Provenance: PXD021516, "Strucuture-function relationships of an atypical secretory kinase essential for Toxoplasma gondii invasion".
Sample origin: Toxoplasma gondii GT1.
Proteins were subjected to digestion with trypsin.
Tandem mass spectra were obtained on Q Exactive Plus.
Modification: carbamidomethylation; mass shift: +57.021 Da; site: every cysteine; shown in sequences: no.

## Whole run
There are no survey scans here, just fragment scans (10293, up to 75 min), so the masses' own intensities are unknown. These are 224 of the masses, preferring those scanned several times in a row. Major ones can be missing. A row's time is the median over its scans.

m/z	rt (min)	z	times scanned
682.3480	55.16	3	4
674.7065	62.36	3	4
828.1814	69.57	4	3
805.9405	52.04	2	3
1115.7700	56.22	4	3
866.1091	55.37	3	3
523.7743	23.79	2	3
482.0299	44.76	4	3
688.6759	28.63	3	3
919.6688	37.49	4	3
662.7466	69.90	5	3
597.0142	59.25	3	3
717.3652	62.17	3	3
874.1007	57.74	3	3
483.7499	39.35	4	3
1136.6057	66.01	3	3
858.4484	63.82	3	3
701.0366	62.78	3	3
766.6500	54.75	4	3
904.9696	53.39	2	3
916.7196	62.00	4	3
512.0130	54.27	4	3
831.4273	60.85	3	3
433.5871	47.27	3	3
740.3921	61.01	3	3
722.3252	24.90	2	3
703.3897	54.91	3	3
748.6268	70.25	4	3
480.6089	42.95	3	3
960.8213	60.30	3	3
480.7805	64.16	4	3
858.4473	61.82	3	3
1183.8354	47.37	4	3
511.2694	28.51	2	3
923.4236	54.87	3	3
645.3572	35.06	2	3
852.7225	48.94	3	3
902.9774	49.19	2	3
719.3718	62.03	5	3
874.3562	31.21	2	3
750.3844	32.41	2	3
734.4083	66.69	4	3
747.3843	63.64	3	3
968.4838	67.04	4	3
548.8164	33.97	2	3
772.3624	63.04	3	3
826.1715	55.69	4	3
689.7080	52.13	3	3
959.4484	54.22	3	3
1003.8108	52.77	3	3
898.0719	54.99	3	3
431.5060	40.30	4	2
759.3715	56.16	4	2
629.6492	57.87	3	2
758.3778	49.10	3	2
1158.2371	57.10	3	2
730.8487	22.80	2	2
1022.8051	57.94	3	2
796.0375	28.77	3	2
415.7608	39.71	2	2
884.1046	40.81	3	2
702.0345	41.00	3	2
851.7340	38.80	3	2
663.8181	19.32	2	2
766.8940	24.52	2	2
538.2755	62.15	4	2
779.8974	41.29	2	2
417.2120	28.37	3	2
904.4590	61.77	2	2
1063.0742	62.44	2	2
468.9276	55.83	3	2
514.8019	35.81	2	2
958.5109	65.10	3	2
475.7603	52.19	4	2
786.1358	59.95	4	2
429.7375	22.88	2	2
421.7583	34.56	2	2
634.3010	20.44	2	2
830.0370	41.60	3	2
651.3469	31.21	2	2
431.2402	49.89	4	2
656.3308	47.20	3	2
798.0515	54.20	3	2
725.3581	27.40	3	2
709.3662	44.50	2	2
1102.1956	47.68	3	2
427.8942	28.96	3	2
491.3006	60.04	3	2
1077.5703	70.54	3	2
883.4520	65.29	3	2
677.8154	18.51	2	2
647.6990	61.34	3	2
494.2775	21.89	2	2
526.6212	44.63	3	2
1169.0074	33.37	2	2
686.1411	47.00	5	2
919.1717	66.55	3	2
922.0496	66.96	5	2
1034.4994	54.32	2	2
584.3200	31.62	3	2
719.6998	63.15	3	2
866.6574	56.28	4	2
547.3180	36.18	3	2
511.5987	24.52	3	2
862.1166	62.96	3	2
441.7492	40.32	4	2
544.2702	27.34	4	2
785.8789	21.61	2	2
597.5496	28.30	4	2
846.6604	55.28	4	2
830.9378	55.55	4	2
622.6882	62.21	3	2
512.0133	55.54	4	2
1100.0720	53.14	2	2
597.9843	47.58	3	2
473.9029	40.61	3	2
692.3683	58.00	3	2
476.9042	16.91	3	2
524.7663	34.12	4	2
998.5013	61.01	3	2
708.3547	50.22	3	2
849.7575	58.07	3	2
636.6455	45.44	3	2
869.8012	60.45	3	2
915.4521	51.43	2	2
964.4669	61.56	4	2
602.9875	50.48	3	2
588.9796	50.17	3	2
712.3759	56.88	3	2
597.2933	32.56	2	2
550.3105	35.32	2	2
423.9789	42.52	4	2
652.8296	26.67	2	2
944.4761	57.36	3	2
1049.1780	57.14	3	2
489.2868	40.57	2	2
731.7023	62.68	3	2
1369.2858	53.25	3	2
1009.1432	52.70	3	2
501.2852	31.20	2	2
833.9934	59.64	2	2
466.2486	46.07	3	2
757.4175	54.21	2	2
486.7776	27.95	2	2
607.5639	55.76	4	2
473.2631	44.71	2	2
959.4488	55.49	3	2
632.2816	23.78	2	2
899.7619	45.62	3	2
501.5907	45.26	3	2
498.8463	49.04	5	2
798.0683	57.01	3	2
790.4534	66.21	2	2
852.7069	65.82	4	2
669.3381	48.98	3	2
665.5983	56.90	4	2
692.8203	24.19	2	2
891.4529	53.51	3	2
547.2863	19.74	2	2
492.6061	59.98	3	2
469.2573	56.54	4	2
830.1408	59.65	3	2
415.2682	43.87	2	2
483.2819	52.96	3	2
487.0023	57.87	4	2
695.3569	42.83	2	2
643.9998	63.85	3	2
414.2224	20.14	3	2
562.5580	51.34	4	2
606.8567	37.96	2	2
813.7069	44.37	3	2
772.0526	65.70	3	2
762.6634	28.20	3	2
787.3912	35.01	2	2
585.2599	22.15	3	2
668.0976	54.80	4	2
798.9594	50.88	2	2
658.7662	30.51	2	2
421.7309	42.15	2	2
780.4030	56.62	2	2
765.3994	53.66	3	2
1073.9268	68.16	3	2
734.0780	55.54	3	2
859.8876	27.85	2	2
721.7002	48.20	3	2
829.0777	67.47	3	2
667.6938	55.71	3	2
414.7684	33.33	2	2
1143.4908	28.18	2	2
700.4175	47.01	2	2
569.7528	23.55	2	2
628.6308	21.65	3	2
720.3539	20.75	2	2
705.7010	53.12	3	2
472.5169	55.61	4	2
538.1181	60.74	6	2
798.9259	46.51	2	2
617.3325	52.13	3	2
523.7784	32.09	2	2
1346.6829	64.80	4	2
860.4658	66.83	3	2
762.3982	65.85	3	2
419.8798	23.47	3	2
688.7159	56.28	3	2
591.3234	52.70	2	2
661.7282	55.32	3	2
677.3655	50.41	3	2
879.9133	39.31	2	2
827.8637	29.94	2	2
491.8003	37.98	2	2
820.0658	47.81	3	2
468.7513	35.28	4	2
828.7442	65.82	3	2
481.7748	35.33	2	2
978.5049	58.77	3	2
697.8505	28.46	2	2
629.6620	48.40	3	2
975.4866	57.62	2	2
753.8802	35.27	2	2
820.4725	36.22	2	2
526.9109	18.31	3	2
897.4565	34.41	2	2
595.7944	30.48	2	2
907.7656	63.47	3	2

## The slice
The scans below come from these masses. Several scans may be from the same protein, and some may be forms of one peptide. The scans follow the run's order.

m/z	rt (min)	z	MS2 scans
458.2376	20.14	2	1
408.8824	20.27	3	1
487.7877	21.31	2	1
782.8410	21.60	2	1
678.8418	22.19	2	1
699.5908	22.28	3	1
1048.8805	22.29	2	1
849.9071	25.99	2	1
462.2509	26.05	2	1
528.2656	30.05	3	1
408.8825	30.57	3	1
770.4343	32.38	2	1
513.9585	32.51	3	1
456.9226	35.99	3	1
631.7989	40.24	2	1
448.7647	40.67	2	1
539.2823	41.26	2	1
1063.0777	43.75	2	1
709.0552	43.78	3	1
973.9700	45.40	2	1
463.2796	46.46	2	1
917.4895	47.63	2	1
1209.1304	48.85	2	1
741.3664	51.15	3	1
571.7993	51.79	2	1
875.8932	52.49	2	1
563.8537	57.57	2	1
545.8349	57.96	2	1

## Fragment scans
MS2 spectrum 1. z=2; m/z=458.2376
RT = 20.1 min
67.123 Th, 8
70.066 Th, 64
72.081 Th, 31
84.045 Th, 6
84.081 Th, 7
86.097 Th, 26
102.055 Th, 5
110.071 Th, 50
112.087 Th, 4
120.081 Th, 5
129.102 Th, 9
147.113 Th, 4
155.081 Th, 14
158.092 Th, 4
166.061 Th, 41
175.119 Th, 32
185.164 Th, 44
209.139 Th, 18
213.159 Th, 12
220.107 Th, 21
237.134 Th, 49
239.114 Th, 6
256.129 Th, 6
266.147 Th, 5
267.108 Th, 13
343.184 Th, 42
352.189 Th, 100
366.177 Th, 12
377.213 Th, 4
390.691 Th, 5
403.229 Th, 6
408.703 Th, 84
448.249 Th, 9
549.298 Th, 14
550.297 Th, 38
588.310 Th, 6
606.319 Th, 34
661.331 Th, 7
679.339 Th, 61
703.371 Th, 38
Interpreted peaks: 175.119 (y1 +R); 403.229 (y3 +VE); 550.297 (y4 +F); 679.339 (y5 +E); 408.703 (y6(2+) +H); 237.134 (b2 +VH); 366.177 (b3 +E); 158.092 (y1-NH3); 661.331 (y5-H2O); 209.139 (a2); 239.114 (int. HE-CO); 267.108 (int. HE); 72.081 (imm. V); 84.045 (imm. E-H2O); 102.055 (imm. E); 110.071 (imm. H); 112.087 (imm. R-NH3); 120.081 (imm. F)
Assignment: VHEFVER (confidence 0.99)
Source protein: Alveolin domain containing intermediate filament IMC1 (TGGT1_231640, A0A125YFV6)

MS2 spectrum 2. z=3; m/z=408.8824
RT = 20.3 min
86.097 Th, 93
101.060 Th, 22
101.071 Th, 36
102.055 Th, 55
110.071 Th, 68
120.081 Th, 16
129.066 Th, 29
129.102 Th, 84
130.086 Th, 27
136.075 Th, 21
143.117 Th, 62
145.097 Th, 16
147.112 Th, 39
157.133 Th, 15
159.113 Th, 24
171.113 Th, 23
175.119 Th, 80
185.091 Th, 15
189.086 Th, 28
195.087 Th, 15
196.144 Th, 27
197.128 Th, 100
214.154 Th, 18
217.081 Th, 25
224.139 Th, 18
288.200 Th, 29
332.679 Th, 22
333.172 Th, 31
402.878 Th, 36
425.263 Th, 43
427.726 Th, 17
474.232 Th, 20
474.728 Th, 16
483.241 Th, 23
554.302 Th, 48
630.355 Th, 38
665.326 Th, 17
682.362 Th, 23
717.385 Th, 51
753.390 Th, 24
Interpreted peaks: 175.119 (y1 +R); 288.200 (y2 +I); 425.263 (y3 +H); 554.302 (y4 +E); 682.362 (y5 +Q); 753.390 (y6 +A); 427.726 (y7(2+) +T); 332.679 (y5-H2O(2+)); 333.172 (y5-NH3(2+)); 483.241 (y8-H2O(2+)); 224.139 (b2-H2O); 101.071 (a1); 214.154 (a2); 402.878 (precursor-H2O(3+)); 86.097 (imm. L/I); 102.055 (imm. E); 110.071 (imm. H)
Assignment: QIETAQEHIR (confidence 0.99)
Source protein: Putative activating signal cointegrator 1 complex subunit 3 family 1 ASCC3L1 (TGGT1_223390, S7W4M7)

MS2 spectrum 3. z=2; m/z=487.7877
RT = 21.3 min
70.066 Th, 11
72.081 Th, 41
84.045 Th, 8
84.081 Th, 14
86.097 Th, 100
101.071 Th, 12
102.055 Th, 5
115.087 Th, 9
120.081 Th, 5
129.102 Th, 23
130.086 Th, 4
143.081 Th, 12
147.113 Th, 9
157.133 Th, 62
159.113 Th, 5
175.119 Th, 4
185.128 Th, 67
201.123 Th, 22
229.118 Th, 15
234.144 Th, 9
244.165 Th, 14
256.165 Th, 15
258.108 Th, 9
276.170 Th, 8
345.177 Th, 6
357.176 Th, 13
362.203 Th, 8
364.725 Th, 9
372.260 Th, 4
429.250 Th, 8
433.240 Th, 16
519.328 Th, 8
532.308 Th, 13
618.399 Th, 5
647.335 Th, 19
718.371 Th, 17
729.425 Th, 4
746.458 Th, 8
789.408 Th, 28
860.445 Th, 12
Interpreted peaks: 147.113 (y1 +K); 244.165 (y2 +P); 372.260 (y3 +K); 519.328 (y4 +F); 618.399 (y5 +V); 746.458 (y6 +Q); 229.118 (b2 +VE); 357.176 (b3 +Q); 129.102 (y1-H2O); 130.086 (y1-NH3); 729.425 (y6-NH3); 429.250 (y7-H2O(2+)); 201.123 (a2); 70.066 (imm. P); 72.081 (imm. V); 84.045 (imm. E-H2O); 84.081 (imm. K-NH3); 101.071 (imm. Q); 102.055 (imm. E); 120.081 (imm. F)
Assignment: VEQVFKPK (confidence 0.99)
Source protein: Alveolin domain containing intermediate filament IMC1 (TGGT1_231640, A0A125YFV6)
Another precursor seems to contribute: LAAADVAQSK/2 at m/z 487.27, with 185.128 (b2); 234.144 (y2); 256.165 (b3); 362.203 (y3); 433.240 (y4); 532.308 (y5); 647.335 (y6); 718.371 (y7); 789.408 (y8); 860.445 (y9)

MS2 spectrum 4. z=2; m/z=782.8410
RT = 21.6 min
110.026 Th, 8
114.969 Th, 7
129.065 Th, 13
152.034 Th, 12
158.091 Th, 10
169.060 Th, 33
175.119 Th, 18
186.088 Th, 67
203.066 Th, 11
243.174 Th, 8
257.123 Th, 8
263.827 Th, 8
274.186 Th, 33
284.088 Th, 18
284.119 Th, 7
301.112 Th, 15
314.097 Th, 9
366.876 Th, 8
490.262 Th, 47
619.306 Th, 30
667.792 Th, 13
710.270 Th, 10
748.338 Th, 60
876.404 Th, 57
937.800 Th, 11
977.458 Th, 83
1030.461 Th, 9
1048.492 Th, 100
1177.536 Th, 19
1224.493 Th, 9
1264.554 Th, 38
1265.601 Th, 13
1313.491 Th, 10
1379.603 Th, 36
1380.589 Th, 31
Interpreted peaks: 175.119 (y1 +R); 274.186 (y2 +V); 490.262 (y4 +SE); 619.306 (y5 +E); 748.338 (y6 +E); 876.404 (y7 +Q); 977.458 (y8 +T); 1048.492 (y9 +A); 1177.536 (y10 +E); 1264.554 (y11 +S); 1379.603 (y12 +D); 186.088 (b2 +GQ); 301.112 (b3 +D); 1030.461 (y9-H2O); 169.060 (b2-NH3); 284.088 (b3-NH3); 158.091 (a2); 203.066 (int. DS)
Assignment: GQDSEATQEESEVR (confidence 0.99)
Source protein: Uncharacterized protein (TGGT1_283550, S7VW94)

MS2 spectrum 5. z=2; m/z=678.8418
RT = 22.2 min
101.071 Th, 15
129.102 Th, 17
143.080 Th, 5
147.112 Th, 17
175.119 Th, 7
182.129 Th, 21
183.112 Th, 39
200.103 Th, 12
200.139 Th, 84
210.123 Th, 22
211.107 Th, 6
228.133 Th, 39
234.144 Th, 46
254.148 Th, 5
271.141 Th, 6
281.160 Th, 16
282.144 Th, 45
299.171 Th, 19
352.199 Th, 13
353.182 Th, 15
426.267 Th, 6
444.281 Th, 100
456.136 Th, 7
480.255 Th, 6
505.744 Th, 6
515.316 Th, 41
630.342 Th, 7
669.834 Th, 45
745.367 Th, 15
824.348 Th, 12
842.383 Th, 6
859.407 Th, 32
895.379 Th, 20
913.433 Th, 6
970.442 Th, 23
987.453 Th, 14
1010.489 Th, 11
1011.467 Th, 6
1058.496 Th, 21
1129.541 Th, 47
Interpreted peaks: 147.112 (y1 +K); 234.144 (y2 +S); 444.281 (y4 +PL); 515.316 (y5 +A); 630.342 (y6 +D); 745.367 (y7 +D); 859.407 (y8 +N); 1058.496 (y10 +AQ); 1129.541 (y11 +A); 228.133 (b2 +QV); 299.171 (b3 +A); 129.102 (y1-H2O); 426.267 (y4-H2O); 842.383 (y8-NH3); 970.442 (y9-NH3); 210.123 (b2-H2O); 211.107 (b2-NH3); 281.160 (b3-H2O); 282.144 (b3-NH3); 352.199 (b4-H2O); 353.182 (b4-NH3); 480.255 (b5-H2O); 824.348 (b8-H2O); 895.379 (b9-H2O); 101.071 (a1); 200.139 (a2); 669.834 (precursor-H2O(2+)); 143.080 (int. AA); 200.103 (int. AQ); 271.141 (int. AAQ)
Assignment: QVAAQNDDAPLSK (confidence 0.99)
Source protein: Coatomer epsilon subunit protein (TGGT1_244390, S7VTV8)

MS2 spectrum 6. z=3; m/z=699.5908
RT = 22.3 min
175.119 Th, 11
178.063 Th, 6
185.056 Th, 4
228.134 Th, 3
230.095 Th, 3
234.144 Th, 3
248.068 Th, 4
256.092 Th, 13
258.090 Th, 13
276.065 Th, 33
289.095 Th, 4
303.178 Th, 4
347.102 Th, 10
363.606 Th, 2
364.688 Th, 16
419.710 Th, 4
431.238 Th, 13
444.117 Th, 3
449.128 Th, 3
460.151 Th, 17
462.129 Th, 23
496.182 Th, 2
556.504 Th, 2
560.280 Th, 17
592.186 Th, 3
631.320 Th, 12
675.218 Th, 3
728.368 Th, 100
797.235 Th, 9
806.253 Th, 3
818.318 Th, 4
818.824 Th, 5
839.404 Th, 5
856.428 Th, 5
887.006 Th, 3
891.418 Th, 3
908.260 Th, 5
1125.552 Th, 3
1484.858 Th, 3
Interpreted peaks: 175.119 (y1 +R); 303.178 (y2 +Q); 431.238 (y3 +Q); 560.280 (y4 +E); 631.320 (y5 +A); 728.368 (y6 +P); 364.688 (y6(2+)); 856.428 (y7 +Q); 818.318 (y13(2+)); 276.065 (b2 +DC); 347.102 (b3 +A); 462.129 (b4 +D); 839.404 (y7-NH3); 419.710 (y7-H2O(2+)); 444.117 (b4-H2O); 248.068 (a2); 230.095 (int. PC-CO); 258.090 (int. PC); 289.095 (int. CQ); 449.128 (int. CCQ); 460.151 (int. DPCS); 818.824 (y13(2+) iso1)
Assignment: DCADPCSDCCQPAEQQR (confidence 0.99)
Source protein: Alveolin domain containing intermediate filament IMC1 (TGGT1_231640, A0A125YFV6)

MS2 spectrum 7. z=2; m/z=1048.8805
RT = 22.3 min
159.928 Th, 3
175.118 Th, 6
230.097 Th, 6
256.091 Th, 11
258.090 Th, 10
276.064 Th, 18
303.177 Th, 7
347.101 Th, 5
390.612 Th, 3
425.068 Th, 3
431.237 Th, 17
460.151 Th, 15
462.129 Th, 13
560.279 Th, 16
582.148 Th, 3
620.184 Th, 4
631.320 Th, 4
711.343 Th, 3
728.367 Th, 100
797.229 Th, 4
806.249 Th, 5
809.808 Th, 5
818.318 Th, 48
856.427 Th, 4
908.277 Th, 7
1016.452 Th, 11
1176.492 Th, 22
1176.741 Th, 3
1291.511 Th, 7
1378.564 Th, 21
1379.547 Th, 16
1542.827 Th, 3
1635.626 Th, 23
The same neutral mass as scan 6, at another charge and at about the same time. Shared peaks include scan 6's y1, y2, y3, y4, y5, y6, y7 and y13(2+).
Interpreted peaks: 175.118 (y1 +R); 303.177 (y2 +Q); 431.237 (y3 +Q); 560.279 (y4 +E); 631.320 (y5 +A); 728.367 (y6 +P); 856.427 (y7 +Q); 1016.452 (y8 +C); 1176.492 (y9 +C); 1291.511 (y10 +D); 1635.626 (y13 +PCS); 818.318 (y13(2+)); 276.064 (b2 +DC); 347.101 (b3 +A); 462.129 (b4 +D); 806.249 (b7 +PCS); 711.343 (y6-NH3); 809.808 (y13-NH3(2+)); 230.097 (int. PC-CO); 258.090 (int. PC); 460.151 (int. DPCS)
Assignment: DCADPCSDCCQPAEQQR (confidence 0.99)
Source protein: Alveolin domain containing intermediate filament IMC1 (TGGT1_231640, A0A125YFV6)

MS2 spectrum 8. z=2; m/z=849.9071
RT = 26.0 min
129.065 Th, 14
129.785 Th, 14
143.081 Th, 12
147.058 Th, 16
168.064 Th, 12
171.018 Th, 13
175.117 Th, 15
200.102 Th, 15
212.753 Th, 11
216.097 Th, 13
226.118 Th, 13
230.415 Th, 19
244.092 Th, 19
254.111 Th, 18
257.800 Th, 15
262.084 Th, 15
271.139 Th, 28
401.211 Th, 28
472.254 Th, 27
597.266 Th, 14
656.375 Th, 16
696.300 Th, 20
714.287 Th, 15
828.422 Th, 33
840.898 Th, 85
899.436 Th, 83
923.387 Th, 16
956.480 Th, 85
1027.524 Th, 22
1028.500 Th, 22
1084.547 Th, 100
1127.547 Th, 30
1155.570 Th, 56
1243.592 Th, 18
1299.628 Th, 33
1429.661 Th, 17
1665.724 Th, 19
Interpreted peaks: 175.117 (y1 +R); 401.211 (y3 +PE); 472.254 (y4 +A); 828.422 (y8); 956.480 (y10 +GA); 1027.524 (y11 +A); 1084.547 (y12 +G); 1155.570 (y13 +A); 1299.628 (y15 +GS); 200.102 (b2 +QA); 271.139 (b3 +A); 254.111 (b3-NH3); 597.266 (b7-H2O); 840.898 (precursor-H2O(2+)); 129.065 (int. AG); 143.081 (int. AA); 216.097 (int. GSA)
Assignment: QAAEGSAGAGAGGLEAPER (confidence 0.99)
Source protein: Uncharacterized protein (TGGT1_232150, S7V3C7)

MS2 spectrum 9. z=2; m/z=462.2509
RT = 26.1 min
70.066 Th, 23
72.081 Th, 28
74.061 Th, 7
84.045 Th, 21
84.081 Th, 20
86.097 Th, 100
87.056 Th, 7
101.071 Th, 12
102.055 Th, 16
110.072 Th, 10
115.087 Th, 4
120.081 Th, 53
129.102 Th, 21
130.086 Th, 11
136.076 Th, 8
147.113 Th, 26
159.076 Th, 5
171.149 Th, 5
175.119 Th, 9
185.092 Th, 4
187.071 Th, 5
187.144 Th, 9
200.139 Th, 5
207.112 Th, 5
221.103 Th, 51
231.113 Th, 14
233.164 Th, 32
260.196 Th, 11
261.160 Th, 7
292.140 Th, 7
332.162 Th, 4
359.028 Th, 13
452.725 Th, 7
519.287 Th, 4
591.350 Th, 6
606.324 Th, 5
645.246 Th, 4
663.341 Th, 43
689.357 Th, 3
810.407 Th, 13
Interpreted peaks: 175.119 (y1 +R); 519.287 (y5); 606.324 (y6 +S); 663.341 (y7 +G); 810.407 (y8 +F); 261.160 (b2 +IF); 233.164 (a2); 159.076 (int. SA); 72.081 (imm. V); 86.097 (imm. L/I); 120.081 (imm. F)
Assignment: IFGSSSAVR (confidence 0.99)
Source protein: NADPH--hemoprotein reductase (TGGT1_219630, A0A125YRL5)

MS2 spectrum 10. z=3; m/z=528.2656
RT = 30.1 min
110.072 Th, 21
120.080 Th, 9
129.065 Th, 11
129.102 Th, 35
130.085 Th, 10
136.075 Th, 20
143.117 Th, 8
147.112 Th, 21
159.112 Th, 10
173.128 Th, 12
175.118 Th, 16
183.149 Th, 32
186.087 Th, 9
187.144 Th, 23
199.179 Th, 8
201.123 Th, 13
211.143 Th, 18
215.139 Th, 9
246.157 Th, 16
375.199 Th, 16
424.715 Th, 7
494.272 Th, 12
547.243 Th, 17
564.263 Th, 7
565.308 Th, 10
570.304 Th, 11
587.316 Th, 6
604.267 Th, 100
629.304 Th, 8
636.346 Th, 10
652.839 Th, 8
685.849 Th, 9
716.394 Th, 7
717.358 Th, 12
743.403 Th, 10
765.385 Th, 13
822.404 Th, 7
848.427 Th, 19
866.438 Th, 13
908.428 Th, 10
Interpreted peaks: 175.118 (y1 +R); 246.157 (y2 +A); 375.199 (y3 +E); 547.243 (y5 +GD); 604.267 (y6 +G); 717.358 (y7 +L); 215.139 (b2 +TL); 494.272 (b5 +AHA); 565.308 (b6 +A); 636.346 (b7 +A); 765.385 (b8 +E); 866.438 (b9 +T); 848.427 (b9-H2O); 424.715 (b9-H2O(2+)); 187.144 (a2); 110.072 (imm. H)
Assignment: TLAHAAAETLGGDEAR (confidence 0.99)
Source protein: NADPH--hemoprotein reductase (TGGT1_219630, A0A125YRL5)

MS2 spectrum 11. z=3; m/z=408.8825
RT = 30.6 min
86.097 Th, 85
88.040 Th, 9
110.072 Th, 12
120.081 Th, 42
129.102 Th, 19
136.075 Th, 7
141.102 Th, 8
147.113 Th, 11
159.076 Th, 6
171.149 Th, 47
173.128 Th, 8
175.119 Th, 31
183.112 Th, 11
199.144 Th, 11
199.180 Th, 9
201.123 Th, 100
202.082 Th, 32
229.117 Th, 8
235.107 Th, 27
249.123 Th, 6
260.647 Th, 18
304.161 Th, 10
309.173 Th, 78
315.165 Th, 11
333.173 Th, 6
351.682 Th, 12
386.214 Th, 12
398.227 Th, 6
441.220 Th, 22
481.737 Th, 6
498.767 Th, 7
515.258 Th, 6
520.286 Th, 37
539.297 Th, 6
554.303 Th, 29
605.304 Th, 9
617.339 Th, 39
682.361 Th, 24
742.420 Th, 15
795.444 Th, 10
Interpreted peaks: 175.119 (y1 +R); 304.161 (y2 +E); 441.220 (y3 +H); 554.303 (y4 +I); 682.361 (y5 +Q); 795.444 (y6 +L); 398.227 (y6(2+)); 498.767 (y8(2+) +SN); 229.117 (b2 +DL); 333.173 (y5-NH3(2+)); 88.040 (a1); 201.123 (a2); 202.082 (int. SN); 315.165 (int. LSN); 86.097 (imm. L/I); 110.072 (imm. H)
Assignment: DLSNLQIHER (confidence 0.99)
Source protein: Tetratricopeptide repeat-containing protein (TGGT1_223710, S7UW94)

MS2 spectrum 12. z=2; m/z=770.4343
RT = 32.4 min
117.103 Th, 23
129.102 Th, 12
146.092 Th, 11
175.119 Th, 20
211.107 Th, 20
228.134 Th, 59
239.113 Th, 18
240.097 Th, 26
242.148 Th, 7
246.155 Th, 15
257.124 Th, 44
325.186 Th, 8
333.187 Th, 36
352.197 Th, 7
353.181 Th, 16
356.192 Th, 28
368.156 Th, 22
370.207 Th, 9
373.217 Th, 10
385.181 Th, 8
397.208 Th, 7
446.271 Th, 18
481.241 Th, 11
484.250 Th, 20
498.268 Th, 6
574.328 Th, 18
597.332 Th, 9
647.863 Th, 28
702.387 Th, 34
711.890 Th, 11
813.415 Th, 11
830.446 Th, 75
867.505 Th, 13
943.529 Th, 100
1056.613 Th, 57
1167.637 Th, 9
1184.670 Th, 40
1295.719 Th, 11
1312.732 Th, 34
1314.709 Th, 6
Interpreted peaks: 175.119 (y1 +R); 246.155 (y2 +A); 333.187 (y3 +S); 446.271 (y4 +L); 574.328 (y5 +Q); 702.387 (y6 +Q); 830.446 (y7 +Q); 943.529 (y8 +I); 1056.613 (y9 +I); 1184.670 (y10 +Q); 1312.732 (y11 +Q); 228.134 (b2 +VQ); 356.192 (b3 +Q); 484.250 (b4 +Q); 597.332 (b5 +I); 813.415 (y7-NH3); 1167.637 (y10-NH3); 647.863 (y11-H2O(2+)); 711.890 (y12-H2O(2+)); 211.107 (b2-NH3); 242.148 (int. QI); 257.124 (int. QQ); 370.207 (int. QQI); 385.181 (int. QQQ); 498.268 (int. QQQI)
Assignment: VQQQIIQQQLSAR (confidence 0.99)
Source protein: Alveolin domain containing intermediate filament IMC1 (TGGT1_231640, A0A125YFV6)

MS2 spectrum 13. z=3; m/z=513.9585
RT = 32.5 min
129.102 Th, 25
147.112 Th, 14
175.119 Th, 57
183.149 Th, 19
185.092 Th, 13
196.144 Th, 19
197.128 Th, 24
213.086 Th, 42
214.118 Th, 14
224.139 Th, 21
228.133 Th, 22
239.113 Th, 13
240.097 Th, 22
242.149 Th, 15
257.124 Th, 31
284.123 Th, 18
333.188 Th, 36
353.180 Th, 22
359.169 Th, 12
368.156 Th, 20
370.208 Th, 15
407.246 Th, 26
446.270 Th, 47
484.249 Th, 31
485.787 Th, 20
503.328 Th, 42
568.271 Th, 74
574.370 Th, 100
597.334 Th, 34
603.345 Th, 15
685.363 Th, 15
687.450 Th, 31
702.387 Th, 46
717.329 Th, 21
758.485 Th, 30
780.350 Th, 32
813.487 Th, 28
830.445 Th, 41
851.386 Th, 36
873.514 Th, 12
The same neutral mass as scan 12, in a different charge state and at about the same time. Shared peaks include scan 12's b2, b4, b5, y1, y3, y4, y6 and y7.
Interpreted peaks: 175.119 (y1 +R); 333.188 (y3 +SA); 446.270 (y4 +L); 702.387 (y6 +QQ); 830.445 (y7 +Q); 228.133 (b2 +VQ); 484.249 (b4 +QQ); 597.334 (b5 +I); 685.363 (y6-NH3); 370.208 (int. QQI)
Assignment: VQQQIIQQQLSAR (confidence 0.99)
Source protein: Alveolin domain containing intermediate filament IMC1 (TGGT1_231640, A0A125YFV6)

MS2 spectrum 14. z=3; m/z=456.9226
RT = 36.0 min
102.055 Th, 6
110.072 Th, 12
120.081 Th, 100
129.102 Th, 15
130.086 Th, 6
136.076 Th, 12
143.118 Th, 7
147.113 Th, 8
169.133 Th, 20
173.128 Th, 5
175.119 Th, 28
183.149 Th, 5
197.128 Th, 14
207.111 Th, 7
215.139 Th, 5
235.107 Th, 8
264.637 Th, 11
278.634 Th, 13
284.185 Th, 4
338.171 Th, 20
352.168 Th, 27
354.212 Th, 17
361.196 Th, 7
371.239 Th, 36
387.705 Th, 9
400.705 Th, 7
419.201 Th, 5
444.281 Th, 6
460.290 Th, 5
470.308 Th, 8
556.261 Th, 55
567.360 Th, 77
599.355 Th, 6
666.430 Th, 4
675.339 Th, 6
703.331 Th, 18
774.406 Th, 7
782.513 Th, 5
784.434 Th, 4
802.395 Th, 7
Interpreted peaks: 175.119 (y1 +R); 371.239 (y3 +PV); 470.308 (y4 +V); 567.360 (y5 +P); 284.185 (y5(2+)); 666.430 (y6 +V); 419.201 (b3 +FRD); 556.261 (b4 +H); 278.634 (b4(2+)); 703.331 (b5 +F); 352.168 (b5(2+)); 802.395 (b6 +V); 354.212 (y3-NH3); 675.339 (a5); 774.406 (a6); 169.133 (int. VP-CO); 197.128 (int. VP); 110.072 (imm. H); 120.081 (imm. F)
Assignment: FRDHFVPVPVR (confidence 0.99)
Source protein: Alveolin domain containing intermediate filament IMC1 (TGGT1_231640, A0A125YFV6)

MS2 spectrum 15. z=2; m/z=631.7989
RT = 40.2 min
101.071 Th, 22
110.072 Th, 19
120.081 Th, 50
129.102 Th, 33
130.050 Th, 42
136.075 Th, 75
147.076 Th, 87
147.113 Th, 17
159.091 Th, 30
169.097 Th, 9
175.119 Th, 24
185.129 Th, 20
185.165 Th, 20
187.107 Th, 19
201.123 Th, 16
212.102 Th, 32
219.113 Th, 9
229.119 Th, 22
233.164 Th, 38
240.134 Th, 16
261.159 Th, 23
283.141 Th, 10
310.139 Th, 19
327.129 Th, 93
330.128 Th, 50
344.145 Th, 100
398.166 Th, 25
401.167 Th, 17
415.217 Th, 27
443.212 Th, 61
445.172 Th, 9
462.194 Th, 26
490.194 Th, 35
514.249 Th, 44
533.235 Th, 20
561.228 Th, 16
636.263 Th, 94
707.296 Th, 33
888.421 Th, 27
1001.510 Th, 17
Interpreted peaks: 147.076 (y1 +Q); 310.139 (y2 +Y); 636.263 (y5 +PND); 707.296 (y6 +A); 229.119 (b2 +ID); 344.145 (b3 +D); 443.212 (b4 +V); 130.050 (y1-NH3); 201.123 (a2); 415.217 (a4); 169.097 (int. AP); 185.129 (int. IA); 212.102 (int. PN); 283.141 (int. APN); 327.129 (int. PND); 330.128 (int. DDV); 398.166 (int. APND); 490.194 (int. PNDY); 101.071 (imm. Q); 136.075 (imm. Y)
Assignment: IDDVIAPNDYQ (confidence 0.99)
Source protein: T-complex protein 1 subunit epsilon (TGGT1_202370, A0A125YJE9)

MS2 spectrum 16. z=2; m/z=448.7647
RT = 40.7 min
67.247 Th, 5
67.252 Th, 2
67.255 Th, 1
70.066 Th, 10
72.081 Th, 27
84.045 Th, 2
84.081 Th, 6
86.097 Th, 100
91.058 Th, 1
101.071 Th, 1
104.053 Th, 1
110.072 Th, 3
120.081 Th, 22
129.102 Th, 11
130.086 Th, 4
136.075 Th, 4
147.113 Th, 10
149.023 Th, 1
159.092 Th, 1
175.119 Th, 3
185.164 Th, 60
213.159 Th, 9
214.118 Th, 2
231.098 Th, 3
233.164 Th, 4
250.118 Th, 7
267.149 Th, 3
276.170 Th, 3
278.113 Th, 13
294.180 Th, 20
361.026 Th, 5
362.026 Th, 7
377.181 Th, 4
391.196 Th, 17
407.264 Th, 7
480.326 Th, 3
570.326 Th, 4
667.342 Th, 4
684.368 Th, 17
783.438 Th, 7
Interpreted peaks: 147.113 (y1 +K); 294.180 (y2 +F); 684.368 (y6); 783.438 (y7 +V); 213.159 (b2 +IV); 129.102 (y1-H2O); 130.086 (y1-NH3); 276.170 (y2-H2O); 667.342 (y6-NH3); 185.164 (a2); 391.196 (int. AVYG); 72.081 (imm. V); 84.081 (imm. K-NH3); 86.097 (imm. L/I); 120.081 (imm. F); 136.075 (imm. Y)
Assignment: IVAVYGFK (confidence 0.95)
Source protein: Tetratricopeptide repeat-containing protein (TGGT1_268870, S7WDG7)

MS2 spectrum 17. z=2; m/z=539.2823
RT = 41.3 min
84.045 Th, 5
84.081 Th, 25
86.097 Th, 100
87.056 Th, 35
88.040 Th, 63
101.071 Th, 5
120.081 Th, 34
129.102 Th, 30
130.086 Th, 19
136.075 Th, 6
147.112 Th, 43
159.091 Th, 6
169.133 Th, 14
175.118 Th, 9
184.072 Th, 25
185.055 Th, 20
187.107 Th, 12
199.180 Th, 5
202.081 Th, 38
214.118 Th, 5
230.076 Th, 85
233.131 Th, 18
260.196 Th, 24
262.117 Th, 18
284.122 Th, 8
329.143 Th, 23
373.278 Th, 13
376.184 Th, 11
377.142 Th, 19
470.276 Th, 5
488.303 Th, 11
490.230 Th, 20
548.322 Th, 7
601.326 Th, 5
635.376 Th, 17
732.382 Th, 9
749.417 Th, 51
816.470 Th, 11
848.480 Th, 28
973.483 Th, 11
Interpreted peaks: 147.112 (y1 +K); 260.196 (y2 +I); 373.278 (y3 +L); 488.303 (y4 +D); 635.376 (y5 +F); 749.417 (y6 +N); 848.480 (y7 +V); 230.076 (b2 +ND); 329.143 (b3 +V); 129.102 (y1-H2O); 130.086 (y1-NH3); 732.382 (y6-NH3); 87.056 (a1); 202.081 (a2); 214.118 (int. VN); 262.117 (int. NF); 376.184 (int. FDL); 377.142 (int. NFD); 490.230 (int. NFDL); 84.081 (imm. K-NH3); 86.097 (imm. L/I); 88.040 (imm. D); 120.081 (imm. F)
Assignment: NDVNFDLIK (confidence 0.99)
Source protein: T-complex protein 1 subunit epsilon (TGGT1_202370, A0A125YJE9)

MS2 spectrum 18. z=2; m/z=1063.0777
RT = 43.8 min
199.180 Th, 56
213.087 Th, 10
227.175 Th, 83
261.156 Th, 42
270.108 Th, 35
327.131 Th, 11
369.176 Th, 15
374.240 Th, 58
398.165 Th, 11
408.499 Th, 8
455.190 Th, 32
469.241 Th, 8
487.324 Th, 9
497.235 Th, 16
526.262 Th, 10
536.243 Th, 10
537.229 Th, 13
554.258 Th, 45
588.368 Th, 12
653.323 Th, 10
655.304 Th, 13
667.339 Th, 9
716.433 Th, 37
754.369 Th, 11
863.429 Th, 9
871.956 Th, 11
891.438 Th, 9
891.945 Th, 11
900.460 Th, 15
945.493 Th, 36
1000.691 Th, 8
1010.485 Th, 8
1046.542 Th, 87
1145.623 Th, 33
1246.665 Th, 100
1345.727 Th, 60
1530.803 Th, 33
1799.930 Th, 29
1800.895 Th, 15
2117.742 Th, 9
Interpreted peaks: 261.156 (y2 +NK); 374.240 (y3 +L); 487.324 (y4 +I); 588.368 (y5 +T); 716.433 (y7 +GA); 945.493 (y9 +ND); 1046.542 (y10 +T); 1145.623 (y11 +V); 1246.665 (y12 +T); 1345.727 (y13 +V); 1530.803 (y15 +GQ); 871.956 (y17(2+) +PD); 1799.930 (y18 +G); 900.460 (y18(2+)); 227.175 (b2 +II); 863.429 (y17-NH3(2+)); 891.438 (y18-H2O(2+)); 891.945 (y18-NH3(2+)); 199.180 (a2); 213.087 (int. PD); 270.108 (int. GPD); 327.131 (int. GPDG); 369.176 (int. VGPD); 398.165 (int. PDGQ); 497.235 (int. PDGQV)
Assignment: IIVGPDGQVTVTNDGATILNK (confidence 0.99)
Source protein: T-complex protein 1 subunit epsilon (TGGT1_202370, A0A125YJE9)

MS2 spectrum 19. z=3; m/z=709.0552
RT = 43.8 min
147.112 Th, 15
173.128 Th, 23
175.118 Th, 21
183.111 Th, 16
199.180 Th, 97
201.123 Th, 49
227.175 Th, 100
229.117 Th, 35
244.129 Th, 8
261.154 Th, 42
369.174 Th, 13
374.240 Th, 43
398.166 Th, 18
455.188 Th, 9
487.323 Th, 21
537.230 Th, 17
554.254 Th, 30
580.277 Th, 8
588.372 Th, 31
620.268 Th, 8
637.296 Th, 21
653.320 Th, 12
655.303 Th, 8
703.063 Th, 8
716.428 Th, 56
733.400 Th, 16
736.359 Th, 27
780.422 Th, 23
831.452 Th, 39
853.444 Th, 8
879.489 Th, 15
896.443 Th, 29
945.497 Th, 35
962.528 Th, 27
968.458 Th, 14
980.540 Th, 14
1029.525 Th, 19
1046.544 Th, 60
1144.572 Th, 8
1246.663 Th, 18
Same neutral mass as scan 18, in a different charge state and at about the same time. Shared peaks include scan 18's y2, y3, y4, y5, y7, y9, y10 and y12.
Interpreted peaks: 147.112 (y1 +K); 261.154 (y2 +N); 374.240 (y3 +L); 487.323 (y4 +I); 588.372 (y5 +T); 716.428 (y7 +GA); 831.452 (y8 +D); 945.497 (y9 +N); 1046.544 (y10 +T); 1246.663 (y12 +TV); 227.175 (b2 +II); 780.422 (b8); 879.489 (b9 +V); 980.540 (b10 +T); 244.129 (y2-NH3); 1029.525 (y10-NH3); 962.528 (b10-H2O); 199.180 (a2); 173.128 (int. VT-CO); 183.111 (int. VT-H2O); 201.123 (int. VT); 369.174 (int. VGPD); 398.166 (int. PDGQ)
Assignment: IIVGPDGQVTVTNDGATILNK (confidence 0.99)
Source protein: T-complex protein 1 subunit epsilon (TGGT1_202370, A0A125YJE9)

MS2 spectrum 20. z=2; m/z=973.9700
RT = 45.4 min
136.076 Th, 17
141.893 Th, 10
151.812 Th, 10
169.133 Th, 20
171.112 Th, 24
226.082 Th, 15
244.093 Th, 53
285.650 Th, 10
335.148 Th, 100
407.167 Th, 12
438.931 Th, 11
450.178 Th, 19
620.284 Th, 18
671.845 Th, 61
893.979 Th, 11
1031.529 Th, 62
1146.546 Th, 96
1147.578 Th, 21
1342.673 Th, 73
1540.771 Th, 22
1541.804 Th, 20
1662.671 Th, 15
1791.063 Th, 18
Interpreted peaks: 335.148 (y2 +CR); 450.178 (y3 +D); 620.284 (y5 +GI); 1031.529 (y9); 244.093 (b2 +EN); 226.082 (b2-H2O); 136.076 (imm. Y)
Assignment: ENYPTPVNGQLLGIDCR isolated at M+1 (confidence 0.80)
Source protein: Eukaryotic translation initiation factor 3 subunit H (TGGT1_251500, S7UZZ8), if the peptide is right

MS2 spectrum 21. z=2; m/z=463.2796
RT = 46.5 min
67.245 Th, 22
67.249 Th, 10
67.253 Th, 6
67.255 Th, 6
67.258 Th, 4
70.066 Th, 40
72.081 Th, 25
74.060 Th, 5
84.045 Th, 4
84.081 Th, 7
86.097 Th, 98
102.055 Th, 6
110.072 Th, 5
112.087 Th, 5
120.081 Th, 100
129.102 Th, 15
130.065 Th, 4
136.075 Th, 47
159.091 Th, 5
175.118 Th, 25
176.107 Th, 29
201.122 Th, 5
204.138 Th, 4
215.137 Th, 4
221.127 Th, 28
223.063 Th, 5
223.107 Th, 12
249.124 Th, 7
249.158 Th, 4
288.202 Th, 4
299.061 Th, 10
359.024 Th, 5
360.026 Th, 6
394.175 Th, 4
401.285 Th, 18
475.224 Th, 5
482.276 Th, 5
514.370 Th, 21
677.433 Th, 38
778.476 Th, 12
Interpreted peaks: 175.118 (y1 +R); 288.202 (y2 +L); 401.285 (y3 +L); 514.370 (y4 +L); 677.433 (y5 +Y); 778.476 (y6 +T); 249.124 (b2 +FT); 394.175 (b3-H2O); 221.127 (a2); 74.060 (imm. T); 86.097 (imm. L/I); 112.087 (imm. R-NH3); 120.081 (imm. F); 136.075 (imm. Y)
Assignment: FTYLLLR (confidence 0.99)
Source protein: Tetratricopeptide repeat-containing protein (TGGT1_268870, S7WDG7)

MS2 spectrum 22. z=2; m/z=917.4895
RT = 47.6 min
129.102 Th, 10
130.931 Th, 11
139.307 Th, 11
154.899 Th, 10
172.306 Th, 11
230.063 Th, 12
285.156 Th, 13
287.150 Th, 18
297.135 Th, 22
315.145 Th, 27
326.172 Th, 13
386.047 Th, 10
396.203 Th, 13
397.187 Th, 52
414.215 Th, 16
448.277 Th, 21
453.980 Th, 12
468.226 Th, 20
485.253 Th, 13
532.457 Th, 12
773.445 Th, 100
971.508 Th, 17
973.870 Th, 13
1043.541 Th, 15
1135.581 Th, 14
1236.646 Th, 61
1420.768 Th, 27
Interpreted peaks: 448.277 (y4); 773.445 (y7 +PID); 1236.646 (y11); 1420.768 (y13 +AI); 315.145 (b2 +QW); 414.215 (b3 +V); 485.253 (b4 +A); 129.102 (y1-H2O); 297.135 (b2-H2O); 396.203 (b3-H2O); 397.187 (b3-NH3); 468.226 (b4-NH3); 1043.541 (b9-H2O); 287.150 (a2); 326.172 (int. PID)
Assignment: QWVAITAYQPIDTVTK (confidence 0.90)
Source protein: Alveolin domain containing intermediate filament IMC1 (TGGT1_231640, A0A125YFV6)

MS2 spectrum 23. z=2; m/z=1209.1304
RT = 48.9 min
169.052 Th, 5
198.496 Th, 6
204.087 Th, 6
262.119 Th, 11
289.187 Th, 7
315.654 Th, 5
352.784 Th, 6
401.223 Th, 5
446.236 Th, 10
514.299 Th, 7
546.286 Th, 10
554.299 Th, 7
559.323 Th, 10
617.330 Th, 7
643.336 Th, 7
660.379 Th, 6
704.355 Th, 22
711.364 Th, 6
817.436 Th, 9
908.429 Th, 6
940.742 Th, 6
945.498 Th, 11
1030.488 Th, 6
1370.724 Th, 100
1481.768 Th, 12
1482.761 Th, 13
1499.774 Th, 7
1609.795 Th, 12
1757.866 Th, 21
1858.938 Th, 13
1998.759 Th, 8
Interpreted peaks: 289.187 (y3 +AAK); 546.286 (y5 +EQ); 617.330 (y6 +A); 704.355 (y7 +S); 817.436 (y8 +L); 945.498 (y9 +Q); 1370.724 (y13); 1757.866 (y16 +MQQ); 1858.938 (y17 +T); 446.236 (b4); 559.323 (b5 +L); 660.379 (b6 +T); 1481.768 (y14-NH3); 1609.795 (y15-NH3); 643.336 (b6-NH3); 1030.488 (b9-NH3); 262.119 (int. FN); 1482.761 (y14-NH3 iso1)
Assignment: ALFNLTMQQPTQVQLSAEQAAK (confidence 0.90)
Source protein: Alveolin domain containing intermediate filament IMC1 (TGGT1_231640, A0A125YFV6)

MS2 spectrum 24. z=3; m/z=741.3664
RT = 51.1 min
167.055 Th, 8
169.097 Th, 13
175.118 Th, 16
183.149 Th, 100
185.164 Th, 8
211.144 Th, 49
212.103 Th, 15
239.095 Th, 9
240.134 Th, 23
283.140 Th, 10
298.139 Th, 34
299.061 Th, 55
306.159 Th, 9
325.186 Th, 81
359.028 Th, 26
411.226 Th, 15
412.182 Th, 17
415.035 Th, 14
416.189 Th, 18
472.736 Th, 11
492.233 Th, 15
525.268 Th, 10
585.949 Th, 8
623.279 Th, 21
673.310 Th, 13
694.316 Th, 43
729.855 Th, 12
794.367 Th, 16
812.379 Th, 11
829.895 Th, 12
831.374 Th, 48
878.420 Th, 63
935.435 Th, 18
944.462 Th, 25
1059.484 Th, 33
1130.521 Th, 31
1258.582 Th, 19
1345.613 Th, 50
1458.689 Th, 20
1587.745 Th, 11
Interpreted peaks: 175.118 (y1 +R); 306.159 (y2 +M); 492.233 (y3 +W); 623.279 (y4 +M); 694.316 (y5 +A); 831.374 (y6 +H); 416.189 (y6(2+)); 944.462 (y7 +I); 472.736 (y7(2+)); 1059.484 (y8 +D); 1130.521 (y9 +A); 1258.582 (y10 +Q); 1345.613 (y11 +S); 673.310 (y11(2+)); 1458.689 (y12 +L); 729.855 (y12(2+)); 1587.745 (y13 +E); 794.367 (y13(2+)); 829.895 (y14(2+) +A); 878.420 (y15(2+) +P); 935.435 (y16(2+) +N); 240.134 (b3 +AAP); 169.097 (int. AP); 183.149 (int. PI-CO); 211.144 (int. PI); 212.103 (int. NP); 283.140 (int. NPA); 298.139 (int. PAE); 325.186 (int. PIN); 411.226 (int. PAEL); 412.182 (int. NPAE)
Assignment: AAPINPAELSQADIHAMWMR (confidence 0.99)
Source protein: Alveolin domain containing intermediate filament IMC1 (TGGT1_231640, A0A125YFV6)

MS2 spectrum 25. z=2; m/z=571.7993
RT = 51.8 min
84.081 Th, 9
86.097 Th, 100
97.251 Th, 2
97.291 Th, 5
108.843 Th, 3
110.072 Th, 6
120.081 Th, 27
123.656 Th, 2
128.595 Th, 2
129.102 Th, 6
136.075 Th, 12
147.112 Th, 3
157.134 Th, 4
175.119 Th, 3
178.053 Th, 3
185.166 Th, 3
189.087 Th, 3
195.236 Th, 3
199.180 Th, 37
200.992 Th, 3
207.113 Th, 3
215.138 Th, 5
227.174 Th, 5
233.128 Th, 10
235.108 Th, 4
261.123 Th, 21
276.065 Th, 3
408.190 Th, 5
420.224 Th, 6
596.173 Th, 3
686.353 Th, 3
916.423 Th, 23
Interpreted peaks: 147.112 (y1 +K); 420.224 (y3 +CL); 916.423 (y7); 227.174 (b2 +LI); 129.102 (y1-H2O); 199.180 (a2); 207.113 (int. SF-CO); 235.108 (int. SF); 276.065 (int. DC); 84.081 (imm. K-NH3); 86.097 (imm. L/I); 120.081 (imm. F)
Assignment: LISFFDCLK (confidence 0.75)
Source protein: Tetratricopeptide repeat-containing protein (TGGT1_223710, S7UW94), if the peptide is right

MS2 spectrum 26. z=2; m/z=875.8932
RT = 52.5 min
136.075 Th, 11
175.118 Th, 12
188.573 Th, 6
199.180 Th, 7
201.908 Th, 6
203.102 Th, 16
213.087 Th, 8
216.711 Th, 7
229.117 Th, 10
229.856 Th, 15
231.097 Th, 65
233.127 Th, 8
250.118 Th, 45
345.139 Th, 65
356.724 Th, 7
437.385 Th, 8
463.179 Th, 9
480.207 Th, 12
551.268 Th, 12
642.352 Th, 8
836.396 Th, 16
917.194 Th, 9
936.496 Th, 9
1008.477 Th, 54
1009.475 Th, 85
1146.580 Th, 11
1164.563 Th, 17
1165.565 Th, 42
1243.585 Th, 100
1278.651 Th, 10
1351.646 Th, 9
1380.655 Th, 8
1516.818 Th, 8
Interpreted peaks: 551.268 (y4); 836.396 (y7 +GLD); 1243.585 (y10 +PYF); 231.097 (b2 +TE); 345.139 (b3 +N); 213.087 (b2-H2O); 203.102 (a2); 229.117 (int. LD); 136.075 (imm. Y)
Assignment: TENYPYFGLDCMLK (confidence 0.90)
Source protein: T-complex protein 1 subunit epsilon (TGGT1_202370, A0A125YJE9)

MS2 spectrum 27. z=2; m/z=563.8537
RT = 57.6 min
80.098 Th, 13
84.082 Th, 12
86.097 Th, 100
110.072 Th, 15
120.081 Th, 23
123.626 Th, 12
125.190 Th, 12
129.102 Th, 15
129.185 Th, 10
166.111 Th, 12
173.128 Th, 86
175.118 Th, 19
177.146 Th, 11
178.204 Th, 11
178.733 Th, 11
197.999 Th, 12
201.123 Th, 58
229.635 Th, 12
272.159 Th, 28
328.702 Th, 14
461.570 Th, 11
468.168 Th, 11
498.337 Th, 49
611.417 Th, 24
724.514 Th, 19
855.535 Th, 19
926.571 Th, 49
Interpreted peaks: 175.118 (y1 +R); 498.337 (y4 +PIL); 611.417 (y5 +L); 724.514 (y6 +L); 855.535 (y7 +M); 926.571 (y8 +A); 201.123 (b2 +SL); 272.159 (b3 +A); 173.128 (a2); 86.097 (imm. L/I)
Assignment: SLAMLLPILR (confidence 0.99)
Source protein: Tetratricopeptide repeat-containing protein (TGGT1_223710, S7UW94)

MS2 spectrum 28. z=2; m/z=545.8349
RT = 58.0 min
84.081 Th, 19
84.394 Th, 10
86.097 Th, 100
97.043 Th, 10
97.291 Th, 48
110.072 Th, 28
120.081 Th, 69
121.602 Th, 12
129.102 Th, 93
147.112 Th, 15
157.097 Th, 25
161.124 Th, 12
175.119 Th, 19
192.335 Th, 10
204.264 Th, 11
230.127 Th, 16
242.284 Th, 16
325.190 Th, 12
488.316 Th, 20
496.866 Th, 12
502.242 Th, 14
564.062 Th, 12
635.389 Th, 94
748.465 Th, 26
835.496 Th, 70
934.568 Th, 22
Interpreted peaks: 175.119 (y1 +R); 488.316 (y4 +SLL); 635.389 (y5 +F); 748.465 (y6 +L); 835.496 (y7 +S); 934.568 (y8 +V); 157.097 (b2 +GV); 325.190 (b4-H2O); 129.102 (a2); 86.097 (imm. L/I); 120.081 (imm. F)
Assignment: GVVSLFSLLR (confidence 0.99)
Source protein: Tetratricopeptide repeat-containing protein (TGGT1_223710, S7UW94)

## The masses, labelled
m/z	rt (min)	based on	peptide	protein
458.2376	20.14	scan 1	VHEFVER	Alveolin domain containing intermediate filament IMC1 (A0A125YFV6)
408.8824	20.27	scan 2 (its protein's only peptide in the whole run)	QIETAQEHIR	Putative activating signal cointegrator 1 complex subunit 3 family 1 ASCC3L1 (S7W4M7) (rests on one peptide)
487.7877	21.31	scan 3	VEQVFKPK	Alveolin domain containing intermediate filament IMC1 (A0A125YFV6)
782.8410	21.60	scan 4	GQDSEATQEESEVR	Uncharacterized protein (S7VW94)
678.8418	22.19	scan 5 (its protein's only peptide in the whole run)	QVAAQNDDAPLSK	Coatomer epsilon subunit protein (S7VTV8) (rests on one peptide)
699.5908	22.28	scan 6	DCADPCSDCCQPAEQQR	Alveolin domain containing intermediate filament IMC1 (A0A125YFV6)
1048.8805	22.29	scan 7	DCADPCSDCCQPAEQQR	Alveolin domain containing intermediate filament IMC1 (A0A125YFV6)
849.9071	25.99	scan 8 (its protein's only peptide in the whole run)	QAAEGSAGAGAGGLEAPER	Uncharacterized protein (S7V3C7) (rests on one peptide)
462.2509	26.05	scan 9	IFGSSSAVR	NADPH--hemoprotein reductase (A0A125YRL5)
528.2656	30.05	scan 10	TLAHAAAETLGGDEAR	NADPH--hemoprotein reductase (A0A125YRL5)
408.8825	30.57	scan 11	DLSNLQIHER	Tetratricopeptide repeat-containing protein (S7UW94)
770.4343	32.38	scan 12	VQQQIIQQQLSAR	Alveolin domain containing intermediate filament IMC1 (A0A125YFV6)
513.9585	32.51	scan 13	VQQQIIQQQLSAR	Alveolin domain containing intermediate filament IMC1 (A0A125YFV6)
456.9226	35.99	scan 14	FRDHFVPVPVR	Alveolin domain containing intermediate filament IMC1 (A0A125YFV6)
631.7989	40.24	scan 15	IDDVIAPNDYQ	T-complex protein 1 subunit epsilon (A0A125YJE9)
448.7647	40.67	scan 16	IVAVYGFK	Tetratricopeptide repeat-containing protein (S7WDG7)
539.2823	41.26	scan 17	NDVNFDLIK	T-complex protein 1 subunit epsilon (A0A125YJE9)
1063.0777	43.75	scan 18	IIVGPDGQVTVTNDGATILNK	T-complex protein 1 subunit epsilon (A0A125YJE9)
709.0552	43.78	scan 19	IIVGPDGQVTVTNDGATILNK	T-complex protein 1 subunit epsilon (A0A125YJE9)
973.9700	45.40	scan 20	ENYPTPVNGQLLGIDCR isolated at M+1 (uncertain)	Eukaryotic translation initiation factor 3 subunit H (S7UZZ8), if the peptide is right
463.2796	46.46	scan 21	FTYLLLR	Tetratricopeptide repeat-containing protein (S7WDG7)
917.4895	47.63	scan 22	QWVAITAYQPIDTVTK	Alveolin domain containing intermediate filament IMC1 (A0A125YFV6)
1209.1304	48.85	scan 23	ALFNLTMQQPTQVQLSAEQAAK	Alveolin domain containing intermediate filament IMC1 (A0A125YFV6)
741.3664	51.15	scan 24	AAPINPAELSQADIHAMWMR	Alveolin domain containing intermediate filament IMC1 (A0A125YFV6)
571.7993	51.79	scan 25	LISFFDCLK (uncertain)	Tetratricopeptide repeat-containing protein (S7UW94), if the peptide is right
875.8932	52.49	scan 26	TENYPYFGLDCMLK	T-complex protein 1 subunit epsilon (A0A125YJE9)
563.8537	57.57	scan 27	SLAMLLPILR	Tetratricopeptide repeat-containing protein (S7UW94)
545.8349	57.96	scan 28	GVVSLFSLLR	Tetratricopeptide repeat-containing protein (S7UW94)

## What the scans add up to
- Scans 1, 3, 6, 7, 12, 13, 14, 22, 23 and 24: 8 peptides of Alveolin domain containing intermediate filament IMC1 (TGGT1_231640, A0A125YFV6). These scans cover residues 4-20, 90-105, 271-283, 316-323, 361-371, 413-439 and 536-557 of its 609 residues.
- Scans 9 and 10: 2 peptides of NADPH--hemoprotein reductase (TGGT1_219630, A0A125YRL5). These scans cover residues 731-739 and 914-929 of its 949 residues.
- Scans 11, 27 and 28: 3 peptides of Tetratricopeptide repeat-containing protein (TGGT1_223710, S7UW94). These scans cover residues 127-136, 419-428 and 794-803 of its 964 residues. Scan 25 may belong here too.
- Scans 15, 17, 18, 19 and 26: 4 peptides of T-complex protein 1 subunit epsilon (TGGT1_202370, A0A125YJE9). These scans cover residues 56-76, 198-206, 479-492 and 526-536 of its 536 residues.
- Scans 16 and 21: 2 peptides of Tetratricopeptide repeat-containing protein (TGGT1_268870, S7WDG7). These scans cover residues 157-163 and 655-662 of its 1031 residues.